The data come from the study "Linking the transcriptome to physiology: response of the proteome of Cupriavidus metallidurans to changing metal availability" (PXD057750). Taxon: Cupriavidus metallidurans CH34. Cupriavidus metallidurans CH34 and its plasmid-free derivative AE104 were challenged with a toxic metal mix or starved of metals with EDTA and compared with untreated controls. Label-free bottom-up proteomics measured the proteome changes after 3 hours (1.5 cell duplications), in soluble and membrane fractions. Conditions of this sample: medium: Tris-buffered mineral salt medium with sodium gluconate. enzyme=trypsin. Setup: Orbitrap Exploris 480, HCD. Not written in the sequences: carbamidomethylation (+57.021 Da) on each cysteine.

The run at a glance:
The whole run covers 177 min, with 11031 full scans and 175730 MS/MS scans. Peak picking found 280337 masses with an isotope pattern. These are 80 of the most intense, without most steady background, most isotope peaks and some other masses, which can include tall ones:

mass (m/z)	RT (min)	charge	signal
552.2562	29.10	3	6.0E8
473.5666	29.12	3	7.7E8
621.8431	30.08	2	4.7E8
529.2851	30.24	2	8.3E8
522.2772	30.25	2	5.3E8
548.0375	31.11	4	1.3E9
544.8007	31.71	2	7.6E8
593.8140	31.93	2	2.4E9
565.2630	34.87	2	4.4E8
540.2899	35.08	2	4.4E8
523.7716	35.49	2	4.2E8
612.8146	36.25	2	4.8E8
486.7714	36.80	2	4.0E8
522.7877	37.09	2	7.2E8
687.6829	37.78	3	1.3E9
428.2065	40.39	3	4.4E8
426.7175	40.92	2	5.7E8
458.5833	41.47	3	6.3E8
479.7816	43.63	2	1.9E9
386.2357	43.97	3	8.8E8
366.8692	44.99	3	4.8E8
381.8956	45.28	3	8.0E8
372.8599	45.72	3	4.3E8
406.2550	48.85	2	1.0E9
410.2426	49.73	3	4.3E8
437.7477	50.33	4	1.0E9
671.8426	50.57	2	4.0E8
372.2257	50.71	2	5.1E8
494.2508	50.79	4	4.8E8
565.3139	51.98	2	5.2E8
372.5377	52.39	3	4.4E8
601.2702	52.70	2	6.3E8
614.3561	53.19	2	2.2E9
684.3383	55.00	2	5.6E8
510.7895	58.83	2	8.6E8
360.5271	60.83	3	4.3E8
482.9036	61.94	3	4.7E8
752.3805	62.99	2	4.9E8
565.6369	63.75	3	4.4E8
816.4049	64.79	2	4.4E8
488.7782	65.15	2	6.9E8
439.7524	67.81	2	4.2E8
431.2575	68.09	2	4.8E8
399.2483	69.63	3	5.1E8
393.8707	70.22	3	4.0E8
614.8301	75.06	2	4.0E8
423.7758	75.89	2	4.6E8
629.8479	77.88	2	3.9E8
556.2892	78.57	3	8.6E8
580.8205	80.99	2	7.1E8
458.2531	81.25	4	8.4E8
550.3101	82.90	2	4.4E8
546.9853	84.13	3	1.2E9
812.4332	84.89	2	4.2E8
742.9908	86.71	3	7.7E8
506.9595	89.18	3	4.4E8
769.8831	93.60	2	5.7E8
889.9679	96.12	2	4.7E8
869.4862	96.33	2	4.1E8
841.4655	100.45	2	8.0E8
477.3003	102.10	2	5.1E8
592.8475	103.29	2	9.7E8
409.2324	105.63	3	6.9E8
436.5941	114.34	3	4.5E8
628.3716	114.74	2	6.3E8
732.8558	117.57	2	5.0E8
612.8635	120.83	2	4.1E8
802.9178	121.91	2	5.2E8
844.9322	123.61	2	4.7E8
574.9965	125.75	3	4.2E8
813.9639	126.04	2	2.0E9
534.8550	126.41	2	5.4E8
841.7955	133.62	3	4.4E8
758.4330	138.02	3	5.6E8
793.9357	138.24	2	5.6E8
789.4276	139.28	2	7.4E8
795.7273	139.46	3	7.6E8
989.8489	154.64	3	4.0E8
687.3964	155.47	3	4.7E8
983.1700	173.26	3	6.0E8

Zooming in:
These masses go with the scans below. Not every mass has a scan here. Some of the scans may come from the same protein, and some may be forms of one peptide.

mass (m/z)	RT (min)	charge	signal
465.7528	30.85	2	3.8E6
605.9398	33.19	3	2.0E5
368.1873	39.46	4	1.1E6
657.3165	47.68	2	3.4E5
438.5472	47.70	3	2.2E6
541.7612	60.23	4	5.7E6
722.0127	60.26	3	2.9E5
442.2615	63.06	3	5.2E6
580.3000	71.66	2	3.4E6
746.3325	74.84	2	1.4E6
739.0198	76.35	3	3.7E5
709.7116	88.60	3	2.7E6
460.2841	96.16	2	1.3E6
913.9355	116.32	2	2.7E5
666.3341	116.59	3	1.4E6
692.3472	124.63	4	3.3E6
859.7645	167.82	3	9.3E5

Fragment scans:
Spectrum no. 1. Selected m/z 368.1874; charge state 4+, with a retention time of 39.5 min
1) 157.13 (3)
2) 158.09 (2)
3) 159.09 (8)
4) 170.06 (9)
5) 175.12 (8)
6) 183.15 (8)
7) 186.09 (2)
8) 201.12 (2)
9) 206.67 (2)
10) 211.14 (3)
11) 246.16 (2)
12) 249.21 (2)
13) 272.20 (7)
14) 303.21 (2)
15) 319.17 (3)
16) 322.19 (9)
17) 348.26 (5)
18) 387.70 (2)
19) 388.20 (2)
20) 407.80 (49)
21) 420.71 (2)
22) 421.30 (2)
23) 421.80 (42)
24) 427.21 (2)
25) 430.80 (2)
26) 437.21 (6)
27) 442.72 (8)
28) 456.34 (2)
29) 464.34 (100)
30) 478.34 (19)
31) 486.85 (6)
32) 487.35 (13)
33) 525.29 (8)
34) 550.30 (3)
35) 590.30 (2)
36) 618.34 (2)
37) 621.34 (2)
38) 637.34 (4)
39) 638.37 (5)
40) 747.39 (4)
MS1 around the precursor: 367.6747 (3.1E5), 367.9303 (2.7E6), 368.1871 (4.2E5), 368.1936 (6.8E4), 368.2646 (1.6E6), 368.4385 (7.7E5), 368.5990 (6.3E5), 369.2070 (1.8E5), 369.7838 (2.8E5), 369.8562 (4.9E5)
Peptide: WSQAIHEEWKR
ID confidence: 0.90
Source protein: Uncharacterized protein (Rmet_2343, Q1LKV6)
Fragment ions: 158.09 = y1-NH3 | 159.09 = imm(W) | 175.12 = y1 | 303.21 = y2 | 442.72 = y6++ | 590.30 = y9-NH3++ | 618.34 = y4
Apparently also in the isolation window: GGALDFR [z=2] - 186.09 = b3 | 322.19 = y2 | 437.21 = y3 | 550.30 = y4 | 621.34 = y5

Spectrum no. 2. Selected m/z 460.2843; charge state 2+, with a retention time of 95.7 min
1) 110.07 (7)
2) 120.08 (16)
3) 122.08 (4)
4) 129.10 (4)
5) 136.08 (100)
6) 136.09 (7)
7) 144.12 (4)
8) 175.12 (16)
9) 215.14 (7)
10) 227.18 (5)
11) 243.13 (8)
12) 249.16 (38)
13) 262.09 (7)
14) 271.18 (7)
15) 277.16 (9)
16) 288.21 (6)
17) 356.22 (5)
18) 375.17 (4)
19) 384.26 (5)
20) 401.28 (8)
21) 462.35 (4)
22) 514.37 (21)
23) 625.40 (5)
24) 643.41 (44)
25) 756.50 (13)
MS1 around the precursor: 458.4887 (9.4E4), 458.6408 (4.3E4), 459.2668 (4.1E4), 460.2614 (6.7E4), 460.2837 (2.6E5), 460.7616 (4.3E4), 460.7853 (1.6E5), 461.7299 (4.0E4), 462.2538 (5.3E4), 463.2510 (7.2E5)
Peptide: YLEILLR
ID confidence: 0.99
Source protein: Uncharacterized protein (Rmet_2343, Q1LKV6)
Fragment ions: 136.08 = imm(Y) | 175.12 = y1 | 215.14 = internal LE-CO | 243.13 = internal LE | 249.16 = a2 | 271.18 = y2-NH3 | 277.16 = b2 | 288.21 = y2 | 356.22 = internal LEI | 384.26 = y3-NH3 | 401.28 = y3 | 514.37 = y4 | 625.40 = y5-H2O | 643.41 = y5 | 756.50 = y6

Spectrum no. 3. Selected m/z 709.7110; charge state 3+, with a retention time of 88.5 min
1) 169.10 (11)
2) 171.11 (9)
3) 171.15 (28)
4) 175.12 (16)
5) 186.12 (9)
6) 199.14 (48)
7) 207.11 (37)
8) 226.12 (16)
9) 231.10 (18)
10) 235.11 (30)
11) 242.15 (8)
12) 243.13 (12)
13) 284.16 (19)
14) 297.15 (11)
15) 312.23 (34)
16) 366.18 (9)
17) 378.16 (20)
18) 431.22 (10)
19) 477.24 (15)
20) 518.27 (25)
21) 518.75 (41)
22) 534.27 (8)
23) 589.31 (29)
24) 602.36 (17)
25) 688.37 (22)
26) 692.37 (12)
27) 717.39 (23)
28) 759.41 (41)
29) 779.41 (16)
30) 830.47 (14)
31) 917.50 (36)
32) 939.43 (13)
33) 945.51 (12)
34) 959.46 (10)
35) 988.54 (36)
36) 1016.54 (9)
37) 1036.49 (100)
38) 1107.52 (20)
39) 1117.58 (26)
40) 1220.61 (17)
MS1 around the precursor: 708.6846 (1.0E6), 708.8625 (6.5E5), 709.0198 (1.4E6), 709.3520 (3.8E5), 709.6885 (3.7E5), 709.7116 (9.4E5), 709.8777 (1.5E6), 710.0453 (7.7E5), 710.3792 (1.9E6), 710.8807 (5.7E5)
Peptide: TEFVIQPAPQASVAVAGSQAR
ID confidence: 0.99
Source protein: Isomerase/hydrolase putative Fumarylacetoacetate (FAA) hydrolase (Rmet_4907, Q1LDK7)
Fragment ions: 175.12 = y1 | 231.10 = b2 | 242.15 = internal AVA | 297.15 = internal QPA | 378.16 = b3 | 477.24 = b4 | 518.27 = y5 | 589.31 = y6 | 688.37 = y7 | 759.41 = y8 | 945.51 = y10 | 1016.54 = y11
Apparently also in the isolation window: STLEASLDSLQVR [z=2] - 602.36 = y5 | 717.39 = y6 | 830.47 = y7 | 917.50 = y8 | 988.54 = y9 | 1117.58 = y10

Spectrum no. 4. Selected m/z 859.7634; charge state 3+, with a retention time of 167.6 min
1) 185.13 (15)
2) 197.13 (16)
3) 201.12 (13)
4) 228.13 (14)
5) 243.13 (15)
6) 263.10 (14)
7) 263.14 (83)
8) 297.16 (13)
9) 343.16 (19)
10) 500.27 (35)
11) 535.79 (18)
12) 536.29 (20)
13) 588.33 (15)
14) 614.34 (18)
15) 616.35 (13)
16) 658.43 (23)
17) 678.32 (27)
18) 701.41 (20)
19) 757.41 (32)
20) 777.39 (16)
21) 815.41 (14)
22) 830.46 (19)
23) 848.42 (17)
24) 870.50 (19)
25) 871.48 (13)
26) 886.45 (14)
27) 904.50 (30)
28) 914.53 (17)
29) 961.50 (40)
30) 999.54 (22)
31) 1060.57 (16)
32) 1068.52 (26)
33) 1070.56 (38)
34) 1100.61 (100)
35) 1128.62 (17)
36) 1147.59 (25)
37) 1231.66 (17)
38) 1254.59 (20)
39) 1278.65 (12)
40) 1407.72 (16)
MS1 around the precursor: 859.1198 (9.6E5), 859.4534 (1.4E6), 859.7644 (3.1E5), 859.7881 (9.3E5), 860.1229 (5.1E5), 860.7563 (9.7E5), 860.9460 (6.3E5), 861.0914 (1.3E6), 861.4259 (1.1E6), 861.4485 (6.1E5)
Peptide: GGTNVSPAQALDLVWGYAVGVDMTR
ID confidence: 0.60
Source protein: Isomerase/hydrolase putative Fumarylacetoacetate (FAA) hydrolase (Rmet_4907, Q1LDK7), if the peptide is right
Fragment ions: 678.32 = y6 | 777.39 = y7 | 848.42 = y8 | 1068.52 = y10 | 1254.59 = y11
Apparently also in the isolation window: EGNFDMLVTDQVMPVMDGLSLIR [z=3] - 658.43 = y6 | 904.50 = y8 | 1100.61 = y10 | 1231.66 = y11

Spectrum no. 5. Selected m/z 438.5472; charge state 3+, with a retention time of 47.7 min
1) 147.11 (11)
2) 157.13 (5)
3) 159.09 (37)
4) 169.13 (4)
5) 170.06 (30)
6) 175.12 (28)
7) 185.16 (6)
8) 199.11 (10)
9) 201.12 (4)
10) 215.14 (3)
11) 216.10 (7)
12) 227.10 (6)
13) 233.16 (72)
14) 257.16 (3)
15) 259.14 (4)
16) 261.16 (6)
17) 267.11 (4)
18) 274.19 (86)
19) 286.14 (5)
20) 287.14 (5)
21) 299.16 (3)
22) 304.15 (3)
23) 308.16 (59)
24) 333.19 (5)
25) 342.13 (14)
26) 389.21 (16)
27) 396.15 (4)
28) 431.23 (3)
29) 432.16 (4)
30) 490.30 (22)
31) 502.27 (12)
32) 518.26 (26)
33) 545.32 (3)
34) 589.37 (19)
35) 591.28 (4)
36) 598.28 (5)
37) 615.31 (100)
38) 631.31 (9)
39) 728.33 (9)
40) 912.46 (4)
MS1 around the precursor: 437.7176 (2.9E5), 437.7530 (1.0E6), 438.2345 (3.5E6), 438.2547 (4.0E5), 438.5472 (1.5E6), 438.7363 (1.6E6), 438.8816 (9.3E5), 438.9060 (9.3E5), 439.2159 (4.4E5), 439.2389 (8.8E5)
Peptide: WSQAIHEEWK
ID confidence: 0.90
Source protein: Uncharacterized protein (Rmet_2343, Q1LKV6)
Fragment ions: 147.11 = y1 | 159.09 = imm(W) | 287.14 = y4-H2O++ | 333.19 = y2 | 591.28 = y4 | 728.33 = y5 | 912.46 = y7

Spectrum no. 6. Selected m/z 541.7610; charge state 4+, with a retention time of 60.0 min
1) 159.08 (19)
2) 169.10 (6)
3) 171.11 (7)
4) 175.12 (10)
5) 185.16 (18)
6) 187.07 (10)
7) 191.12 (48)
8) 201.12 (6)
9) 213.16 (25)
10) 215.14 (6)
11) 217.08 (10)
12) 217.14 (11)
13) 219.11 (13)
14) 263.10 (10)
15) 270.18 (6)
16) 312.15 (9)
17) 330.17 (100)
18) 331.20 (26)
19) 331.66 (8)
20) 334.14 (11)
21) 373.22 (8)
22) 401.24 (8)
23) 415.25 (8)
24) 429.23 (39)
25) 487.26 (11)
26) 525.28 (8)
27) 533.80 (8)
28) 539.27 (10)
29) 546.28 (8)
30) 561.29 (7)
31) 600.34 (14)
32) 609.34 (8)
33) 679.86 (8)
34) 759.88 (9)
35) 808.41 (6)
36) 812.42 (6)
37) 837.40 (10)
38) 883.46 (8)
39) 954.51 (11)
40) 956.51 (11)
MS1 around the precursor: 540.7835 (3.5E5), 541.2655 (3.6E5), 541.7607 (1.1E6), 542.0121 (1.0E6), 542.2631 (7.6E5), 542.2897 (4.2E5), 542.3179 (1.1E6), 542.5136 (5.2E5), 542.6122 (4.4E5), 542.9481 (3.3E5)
Peptide: AFDASGPCGPLHAASSIGHPSK
ID confidence: 0.99
Source protein: Isomerase/hydrolase putative Fumarylacetoacetate (FAA) hydrolase (Rmet_4907, Q1LDK7)
Fragment ions: 191.12 = a2 | 219.11 = b2 | 331.20 = y3 | 334.14 = b3 | 525.28 = y5 | 539.27 = y16+++ | 546.28 = y11++ | 679.86 = y14++ | 759.88 = y15++ | 808.41 = y16++ | 812.42 = y8 | 883.46 = y9 | 954.51 = y10

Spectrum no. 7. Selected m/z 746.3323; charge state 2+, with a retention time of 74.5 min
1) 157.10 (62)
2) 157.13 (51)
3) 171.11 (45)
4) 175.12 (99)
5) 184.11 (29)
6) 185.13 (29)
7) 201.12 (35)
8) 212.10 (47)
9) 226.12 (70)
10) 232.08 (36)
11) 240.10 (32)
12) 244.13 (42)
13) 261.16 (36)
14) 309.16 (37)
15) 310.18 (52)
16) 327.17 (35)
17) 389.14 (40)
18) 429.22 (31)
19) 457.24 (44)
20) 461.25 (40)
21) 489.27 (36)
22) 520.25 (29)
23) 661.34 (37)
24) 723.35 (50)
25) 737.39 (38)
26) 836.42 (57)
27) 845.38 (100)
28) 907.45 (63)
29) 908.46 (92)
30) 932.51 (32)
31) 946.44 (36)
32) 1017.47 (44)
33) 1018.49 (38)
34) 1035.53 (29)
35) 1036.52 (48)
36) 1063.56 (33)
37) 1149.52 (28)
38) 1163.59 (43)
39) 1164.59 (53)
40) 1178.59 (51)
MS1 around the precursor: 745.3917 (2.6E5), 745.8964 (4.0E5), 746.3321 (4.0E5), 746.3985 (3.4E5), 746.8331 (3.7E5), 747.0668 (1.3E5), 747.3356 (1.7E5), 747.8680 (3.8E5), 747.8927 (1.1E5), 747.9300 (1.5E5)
Peptide: SLNCPRWNECR
ID confidence: 0.55
Source protein: Receptor protein-tyrosine kinase (Rmet_2288, Q1LL09), if the peptide is right
Fragment ions: 175.12 = y1 | 201.12 = b2 | 1017.47 = y7

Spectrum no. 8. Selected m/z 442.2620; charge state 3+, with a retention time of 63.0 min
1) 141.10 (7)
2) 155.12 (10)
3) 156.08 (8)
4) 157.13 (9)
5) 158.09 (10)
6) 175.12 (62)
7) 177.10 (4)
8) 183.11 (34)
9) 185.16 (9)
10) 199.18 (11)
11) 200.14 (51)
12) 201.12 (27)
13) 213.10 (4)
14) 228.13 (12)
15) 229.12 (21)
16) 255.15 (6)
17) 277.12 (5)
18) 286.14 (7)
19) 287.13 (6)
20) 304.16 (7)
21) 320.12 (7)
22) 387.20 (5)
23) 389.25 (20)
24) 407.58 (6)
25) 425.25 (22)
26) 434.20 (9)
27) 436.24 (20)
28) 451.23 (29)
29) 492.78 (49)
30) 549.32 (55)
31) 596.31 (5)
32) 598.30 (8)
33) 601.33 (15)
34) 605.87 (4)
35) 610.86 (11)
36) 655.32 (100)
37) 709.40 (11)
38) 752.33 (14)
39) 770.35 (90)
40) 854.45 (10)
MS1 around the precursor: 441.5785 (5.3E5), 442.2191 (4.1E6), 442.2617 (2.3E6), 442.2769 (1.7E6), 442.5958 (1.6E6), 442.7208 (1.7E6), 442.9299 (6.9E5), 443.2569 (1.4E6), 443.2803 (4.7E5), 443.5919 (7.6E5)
Peptide: NLLINRPDLTR
ID confidence: 0.99
Source protein: Uncharacterized protein (Rmet_2343, Q1LKV6)
Fragment ions: 158.09 = y1-NH3 | 175.12 = y1 | 200.14 = a2 | 228.13 = b2 | 389.25 = y3 | 436.24 = y7++ | 492.78 = y8++ | 549.32 = y9++ | 601.33 = y5 | 605.87 = y10++ | 854.45 = y7-NH3
Apparently also in the isolation window: LDGFFER [z=2] - 229.12 = b2 | 286.14 = b3 | 304.16 = y2 | 451.23 = y3 | 598.30 = y4 | 655.32 = y5 | 770.35 = y6

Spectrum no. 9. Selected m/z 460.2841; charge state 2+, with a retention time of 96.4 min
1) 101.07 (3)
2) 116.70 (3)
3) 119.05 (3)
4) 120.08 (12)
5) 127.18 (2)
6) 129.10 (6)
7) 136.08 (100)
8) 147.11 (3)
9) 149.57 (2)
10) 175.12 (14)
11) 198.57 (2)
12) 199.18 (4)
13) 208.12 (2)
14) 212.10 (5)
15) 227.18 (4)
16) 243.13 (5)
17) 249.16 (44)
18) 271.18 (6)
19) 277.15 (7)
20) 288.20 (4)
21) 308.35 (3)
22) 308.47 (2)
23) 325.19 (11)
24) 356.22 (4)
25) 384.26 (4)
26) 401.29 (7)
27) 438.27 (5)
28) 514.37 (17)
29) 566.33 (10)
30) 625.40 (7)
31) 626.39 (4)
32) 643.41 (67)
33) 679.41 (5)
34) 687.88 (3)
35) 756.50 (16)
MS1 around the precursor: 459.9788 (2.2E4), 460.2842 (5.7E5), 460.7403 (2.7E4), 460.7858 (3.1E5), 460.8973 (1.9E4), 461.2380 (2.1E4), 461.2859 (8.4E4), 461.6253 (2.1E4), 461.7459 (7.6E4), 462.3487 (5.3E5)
Same precursor as scan 2. Shared peaks include scan 2's b2, y1, y2, y3, y4, y5 and y6.
Peptide: YLEILLR
ID confidence: 0.99
Source protein: Uncharacterized protein (Rmet_2343, Q1LKV6)
Fragment ions: 136.08 = imm(Y) | 175.12 = y1 | 199.18 = internal IL-CO | 227.18 = internal IL | 243.13 = internal LE | 249.16 = a2 | 271.18 = y2-NH3 | 277.15 = b2 | 288.20 = y2 | 356.22 = internal LEI | 384.26 = y3-NH3 | 401.29 = y3 | 514.37 = y4 | 625.40 = y5-H2O | 626.39 = y5-NH3 | 643.41 = y5 | 756.50 = y6

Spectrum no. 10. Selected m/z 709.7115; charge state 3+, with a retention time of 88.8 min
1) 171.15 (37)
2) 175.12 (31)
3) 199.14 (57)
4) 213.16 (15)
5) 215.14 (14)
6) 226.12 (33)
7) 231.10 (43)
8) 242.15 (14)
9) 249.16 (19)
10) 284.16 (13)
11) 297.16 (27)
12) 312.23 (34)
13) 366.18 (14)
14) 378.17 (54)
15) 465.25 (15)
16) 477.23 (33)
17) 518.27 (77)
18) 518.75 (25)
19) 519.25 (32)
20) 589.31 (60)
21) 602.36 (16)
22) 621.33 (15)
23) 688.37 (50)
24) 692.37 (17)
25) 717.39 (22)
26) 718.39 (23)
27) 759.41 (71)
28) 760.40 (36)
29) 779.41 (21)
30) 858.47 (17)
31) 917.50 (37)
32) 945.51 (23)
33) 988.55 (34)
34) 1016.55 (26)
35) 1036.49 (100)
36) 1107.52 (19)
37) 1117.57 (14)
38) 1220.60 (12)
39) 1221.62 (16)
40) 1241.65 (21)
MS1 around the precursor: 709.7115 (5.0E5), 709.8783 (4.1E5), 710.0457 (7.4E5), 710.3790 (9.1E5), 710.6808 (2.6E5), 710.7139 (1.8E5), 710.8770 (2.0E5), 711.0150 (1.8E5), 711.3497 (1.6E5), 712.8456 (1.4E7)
The same precursor as scan 3 and at about the same time. Shared peaks include scan 3's b4, y1, y5, y6, y7, y8, y10 and y11.
Peptide: TEFVIQPAPQASVAVAGSQAR
ID confidence: 0.99
Source protein: Isomerase/hydrolase putative Fumarylacetoacetate (FAA) hydrolase (Rmet_4907, Q1LDK7)
Fragment ions: 175.12 = y1 | 213.16 = internal VI | 226.12 = internal QP | 231.10 = b2 | 242.15 = internal IQ | 297.16 = internal QPA | 378.17 = b3 | 465.25 = internal PAPQA | 477.23 = b4 | 518.27 = y5 | 589.31 = y6 | 621.33 = y13++ | 688.37 = y7 | 759.41 = y8 | 760.40 = y16-H2O++ | 858.47 = y9 | 945.51 = y10 | 1016.55 = y11 | 1241.65 = y13

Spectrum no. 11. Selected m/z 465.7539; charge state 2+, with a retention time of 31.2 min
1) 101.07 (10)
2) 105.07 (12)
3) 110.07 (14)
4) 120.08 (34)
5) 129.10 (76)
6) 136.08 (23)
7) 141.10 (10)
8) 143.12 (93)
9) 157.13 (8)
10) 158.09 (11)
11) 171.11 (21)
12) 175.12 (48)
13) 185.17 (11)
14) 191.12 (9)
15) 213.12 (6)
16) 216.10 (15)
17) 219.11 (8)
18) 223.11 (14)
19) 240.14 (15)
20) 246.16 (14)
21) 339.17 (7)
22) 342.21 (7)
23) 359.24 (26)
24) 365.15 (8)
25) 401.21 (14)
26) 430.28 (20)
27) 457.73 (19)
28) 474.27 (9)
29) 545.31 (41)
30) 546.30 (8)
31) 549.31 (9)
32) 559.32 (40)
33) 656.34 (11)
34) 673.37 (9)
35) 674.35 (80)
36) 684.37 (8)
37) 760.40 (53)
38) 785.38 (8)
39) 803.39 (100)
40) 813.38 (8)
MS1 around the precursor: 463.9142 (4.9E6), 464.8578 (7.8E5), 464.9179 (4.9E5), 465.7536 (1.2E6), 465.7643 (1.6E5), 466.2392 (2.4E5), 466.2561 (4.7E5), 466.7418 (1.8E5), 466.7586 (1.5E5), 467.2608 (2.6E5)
Peptide: GISQADLAR
ID confidence: 0.99
Source protein: Transcriptional regulator (Helix-turn-helix motif, XRE-like) (Rmet_6450, D3DXP5)
Fragment ions: 101.07 = imm(Q) | 143.12 = a2 | 158.09 = y1-NH3 | 171.11 = b2 | 175.12 = y1 | 240.14 = b3-H2O | 246.16 = y2 | 342.21 = y3-NH3 | 359.24 = y3 | 474.27 = y4 | 545.31 = y5 | 656.34 = y6-NH3 | 673.37 = y6 | 760.40 = y7

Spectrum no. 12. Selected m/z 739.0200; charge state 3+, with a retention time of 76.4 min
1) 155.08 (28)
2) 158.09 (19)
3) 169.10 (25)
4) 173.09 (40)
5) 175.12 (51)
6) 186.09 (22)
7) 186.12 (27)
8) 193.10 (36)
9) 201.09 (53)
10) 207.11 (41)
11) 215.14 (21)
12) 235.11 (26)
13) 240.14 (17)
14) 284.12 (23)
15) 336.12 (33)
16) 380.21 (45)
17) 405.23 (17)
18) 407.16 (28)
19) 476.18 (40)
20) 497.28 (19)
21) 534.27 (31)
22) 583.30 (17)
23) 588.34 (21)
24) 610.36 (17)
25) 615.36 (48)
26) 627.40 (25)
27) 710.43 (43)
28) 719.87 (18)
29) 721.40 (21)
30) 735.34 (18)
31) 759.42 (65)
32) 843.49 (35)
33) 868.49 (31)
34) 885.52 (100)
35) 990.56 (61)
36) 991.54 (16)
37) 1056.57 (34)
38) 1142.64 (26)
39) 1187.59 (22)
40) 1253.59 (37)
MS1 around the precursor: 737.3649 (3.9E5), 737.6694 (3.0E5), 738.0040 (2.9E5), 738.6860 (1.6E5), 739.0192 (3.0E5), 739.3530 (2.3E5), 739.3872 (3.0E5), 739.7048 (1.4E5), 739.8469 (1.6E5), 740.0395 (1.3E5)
Peptide: unassigned

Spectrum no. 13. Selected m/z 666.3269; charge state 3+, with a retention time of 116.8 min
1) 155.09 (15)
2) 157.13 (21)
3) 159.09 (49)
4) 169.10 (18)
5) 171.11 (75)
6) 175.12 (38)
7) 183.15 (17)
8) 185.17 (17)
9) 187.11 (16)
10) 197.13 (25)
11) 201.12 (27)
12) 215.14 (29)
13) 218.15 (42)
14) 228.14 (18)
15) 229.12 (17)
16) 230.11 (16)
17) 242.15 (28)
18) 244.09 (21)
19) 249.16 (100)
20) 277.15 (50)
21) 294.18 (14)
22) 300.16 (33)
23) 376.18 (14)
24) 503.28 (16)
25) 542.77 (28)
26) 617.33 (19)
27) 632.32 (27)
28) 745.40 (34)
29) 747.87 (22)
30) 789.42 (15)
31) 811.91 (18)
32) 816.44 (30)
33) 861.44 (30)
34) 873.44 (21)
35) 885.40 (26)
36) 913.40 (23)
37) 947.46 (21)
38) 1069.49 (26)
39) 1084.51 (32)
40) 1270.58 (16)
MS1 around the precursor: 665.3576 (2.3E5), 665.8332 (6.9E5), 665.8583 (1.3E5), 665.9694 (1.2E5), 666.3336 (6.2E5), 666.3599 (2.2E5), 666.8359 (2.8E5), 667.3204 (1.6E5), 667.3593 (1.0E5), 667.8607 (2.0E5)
Peptide: AVEIQWWHAMQGALNDK
ID confidence: 0.90
Source protein: sn-glycerol-3-phosphate-binding periplasmic protein UgpB (ugpB, Q1LLP2)
Fragment ions: 159.09 = imm(W) | 171.11 = b2 | 242.15 = internal GAL | 300.16 = b3 | 376.18 = y3 | 542.77 = y10++ | 617.33 = y6 | 947.46 = y9 | 1084.51 = y10 | 1270.58 = y11

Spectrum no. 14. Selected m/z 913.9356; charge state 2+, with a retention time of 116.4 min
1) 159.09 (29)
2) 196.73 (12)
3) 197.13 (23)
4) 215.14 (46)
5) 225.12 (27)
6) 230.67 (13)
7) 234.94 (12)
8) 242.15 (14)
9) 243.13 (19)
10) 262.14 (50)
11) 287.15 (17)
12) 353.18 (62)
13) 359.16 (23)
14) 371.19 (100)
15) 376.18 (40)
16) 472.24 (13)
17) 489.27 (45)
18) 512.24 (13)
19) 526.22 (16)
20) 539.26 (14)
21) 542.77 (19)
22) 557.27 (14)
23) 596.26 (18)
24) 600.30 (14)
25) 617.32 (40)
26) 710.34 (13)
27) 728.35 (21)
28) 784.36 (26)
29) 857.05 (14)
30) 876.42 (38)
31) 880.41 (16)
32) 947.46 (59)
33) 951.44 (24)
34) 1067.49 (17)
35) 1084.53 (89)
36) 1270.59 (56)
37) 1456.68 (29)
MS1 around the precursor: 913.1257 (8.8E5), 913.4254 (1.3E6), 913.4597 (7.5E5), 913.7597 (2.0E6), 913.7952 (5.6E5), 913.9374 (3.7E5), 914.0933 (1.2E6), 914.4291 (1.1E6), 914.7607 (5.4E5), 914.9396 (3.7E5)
Compared with scan 13, this peptide measures about 170.10 Da lighter. The peaks in common include scan 13's y3, y6, y9, y10, y10++ and y11.
Peptide: EIQWWHAMQGALNDK
ID confidence: 0.99
Source protein: sn-glycerol-3-phosphate-binding periplasmic protein UgpB (ugpB, Q1LLP2)
Fragment ions: 159.09 = imm(W) | 215.14 = a2 | 225.12 = b2-H2O | 242.15 = internal IQ | 243.13 = b2 | 262.14 = y2 | 353.18 = b3-H2O | 359.16 = y3-NH3 | 371.19 = b3 | 376.18 = y3 | 472.24 = y4-NH3 | 489.27 = y4 | 526.22 = internal WHAM | 539.26 = b4-H2O | 542.77 = y10++ | 557.27 = b4 | 600.30 = y6-NH3 | 617.32 = y6 | 728.35 = y7-NH3 | 784.36 = y13-NH3++ | 876.42 = y8 | 880.41 = b6 | 947.46 = y9 | 951.44 = b7 | 1067.49 = y10-NH3 | 1084.53 = y10 | 1270.59 = y11 | 1456.68 = y12

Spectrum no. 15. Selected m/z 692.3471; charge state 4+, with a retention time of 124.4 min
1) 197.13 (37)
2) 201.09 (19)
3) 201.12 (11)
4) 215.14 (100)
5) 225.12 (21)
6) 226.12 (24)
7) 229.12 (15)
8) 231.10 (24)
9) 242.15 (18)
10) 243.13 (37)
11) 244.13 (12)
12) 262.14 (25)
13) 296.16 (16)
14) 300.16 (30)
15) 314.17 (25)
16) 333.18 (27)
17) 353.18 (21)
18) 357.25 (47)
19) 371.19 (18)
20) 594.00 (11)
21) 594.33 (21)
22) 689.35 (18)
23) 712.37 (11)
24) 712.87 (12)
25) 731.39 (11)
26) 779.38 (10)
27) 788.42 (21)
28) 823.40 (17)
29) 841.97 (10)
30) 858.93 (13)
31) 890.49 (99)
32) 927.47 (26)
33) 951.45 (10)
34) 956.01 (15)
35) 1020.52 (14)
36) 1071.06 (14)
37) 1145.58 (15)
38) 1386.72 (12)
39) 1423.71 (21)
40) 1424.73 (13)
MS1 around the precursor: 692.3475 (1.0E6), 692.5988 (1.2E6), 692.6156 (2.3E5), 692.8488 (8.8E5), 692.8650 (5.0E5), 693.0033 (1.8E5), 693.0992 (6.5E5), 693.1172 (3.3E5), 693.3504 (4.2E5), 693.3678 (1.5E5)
Against scan 13, this peptide measures about 769.40 Da heavier. Shared peaks include scan 13's b3. Shifted by that mass, divided by the ion's charge: that scan's y3 to 1145.58 (y10 here), y6 to 1386.72 (y13 here), y10++ to 927.47 (y17++ here).
Peptide: AVEIQWWHAMQGALNDKVNEIADK
ID confidence: 0.90
Source protein: sn-glycerol-3-phosphate-binding periplasmic protein UgpB (ugpB, Q1LLP2)
Fragment ions: 242.15 = internal GAL | 244.13 = y2-H2O | 262.14 = y2 | 296.16 = internal EIA-H2O | 300.16 = b3 | 314.17 = internal EIA | 333.18 = y3 | 353.18 = internal EIQ-H2O | 371.19 = internal EIQ | 689.35 = y6 | 788.42 = y7 | 823.40 = y15++ | 858.93 = y16++ | 927.47 = y17++ | 1020.52 = y18++ | 1145.58 = y10 | 1386.72 = y13

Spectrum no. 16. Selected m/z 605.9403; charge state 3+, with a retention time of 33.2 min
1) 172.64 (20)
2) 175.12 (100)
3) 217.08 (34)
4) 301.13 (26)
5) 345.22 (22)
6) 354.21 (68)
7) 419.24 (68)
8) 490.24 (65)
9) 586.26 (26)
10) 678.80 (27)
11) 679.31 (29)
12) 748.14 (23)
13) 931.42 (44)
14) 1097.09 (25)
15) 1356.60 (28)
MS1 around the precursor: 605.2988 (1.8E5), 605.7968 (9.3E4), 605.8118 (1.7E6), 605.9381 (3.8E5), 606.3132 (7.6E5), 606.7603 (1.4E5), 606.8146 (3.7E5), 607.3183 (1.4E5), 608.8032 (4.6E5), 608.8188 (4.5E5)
Peptide: AATDTPAQETNCHPFR
ID confidence: 0.85
Source protein: Glutamine amidotransferase (Rmet_1742, Q1LMK5)
Fragment ions: 175.12 = y1 | 217.08 = internal TD | 419.24 = y3 | 586.26 = y9-NH3++ | 678.80 = y11++ | 679.31 = y11++ isotope | 931.42 = y7 | 1356.60 = y11

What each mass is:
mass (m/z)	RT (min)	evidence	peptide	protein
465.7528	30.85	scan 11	GISQADLAR	Transcriptional regulator (Helix-turn-helix motif, XRE-like) (D3DXP5)
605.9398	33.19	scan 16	AATDTPAQETNCHPFR	Glutamine amidotransferase (Q1LMK5)
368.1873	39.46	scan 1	WSQAIHEEWKR	Uncharacterized protein (Q1LKV6)
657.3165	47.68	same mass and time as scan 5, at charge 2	WSQAIHEEWK	Uncharacterized protein (Q1LKV6)
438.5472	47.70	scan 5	WSQAIHEEWK	Uncharacterized protein (Q1LKV6)
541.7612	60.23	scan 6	AFDASGPCGPLHAASSIGHPSK	Isomerase/hydrolase putative Fumarylacetoacetate (FAA) hydrolase (Q1LDK7)
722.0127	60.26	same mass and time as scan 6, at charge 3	AFDASGPCGPLHAASSIGHPSK	Isomerase/hydrolase putative Fumarylacetoacetate (FAA) hydrolase (Q1LDK7)
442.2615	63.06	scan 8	NLLINRPDLTR	Uncharacterized protein (Q1LKV6)
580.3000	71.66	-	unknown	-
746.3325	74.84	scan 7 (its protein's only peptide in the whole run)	SLNCPRWNECR (uncertain)	Receptor protein-tyrosine kinase (Q1LL09), if the peptide is right (rests on one peptide)
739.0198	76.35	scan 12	unknown	-
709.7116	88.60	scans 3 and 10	TEFVIQPAPQASVAVAGSQAR	Isomerase/hydrolase putative Fumarylacetoacetate (FAA) hydrolase (Q1LDK7)
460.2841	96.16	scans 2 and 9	YLEILLR	Uncharacterized protein (Q1LKV6)
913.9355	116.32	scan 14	EIQWWHAMQGALNDK	ugpB
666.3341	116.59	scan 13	AVEIQWWHAMQGALNDK	ugpB
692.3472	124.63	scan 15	AVEIQWWHAMQGALNDKVNEIADK	ugpB
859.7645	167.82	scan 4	GGTNVSPAQALDLVWGYAVGVDMTR (uncertain)	Isomerase/hydrolase putative Fumarylacetoacetate (FAA) hydrolase (Q1LDK7), if the peptide is right

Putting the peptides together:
- Scans 1, 2, 5, 8 and 9: 4 peptides of Uncharacterized protein (Rmet_2343, Q1LKV6). These scans cover residues 37-58 and 168-174 of its 191 residues.
- Scans 3, 6 and 10: 2 peptides of Isomerase/hydrolase putative Fumarylacetoacetate (FAA) hydrolase (Rmet_4907, Q1LDK7). These scans cover residues 2-22 and 133-154 of its 231 residues. Scan 4 may belong here too.
- Scans 13, 14 and 15: 3 peptides of sn-glycerol-3-phosphate-binding periplasmic protein UgpB (ugpB, Q1LLP2). These scans cover residues 25-48 of its 436 residues.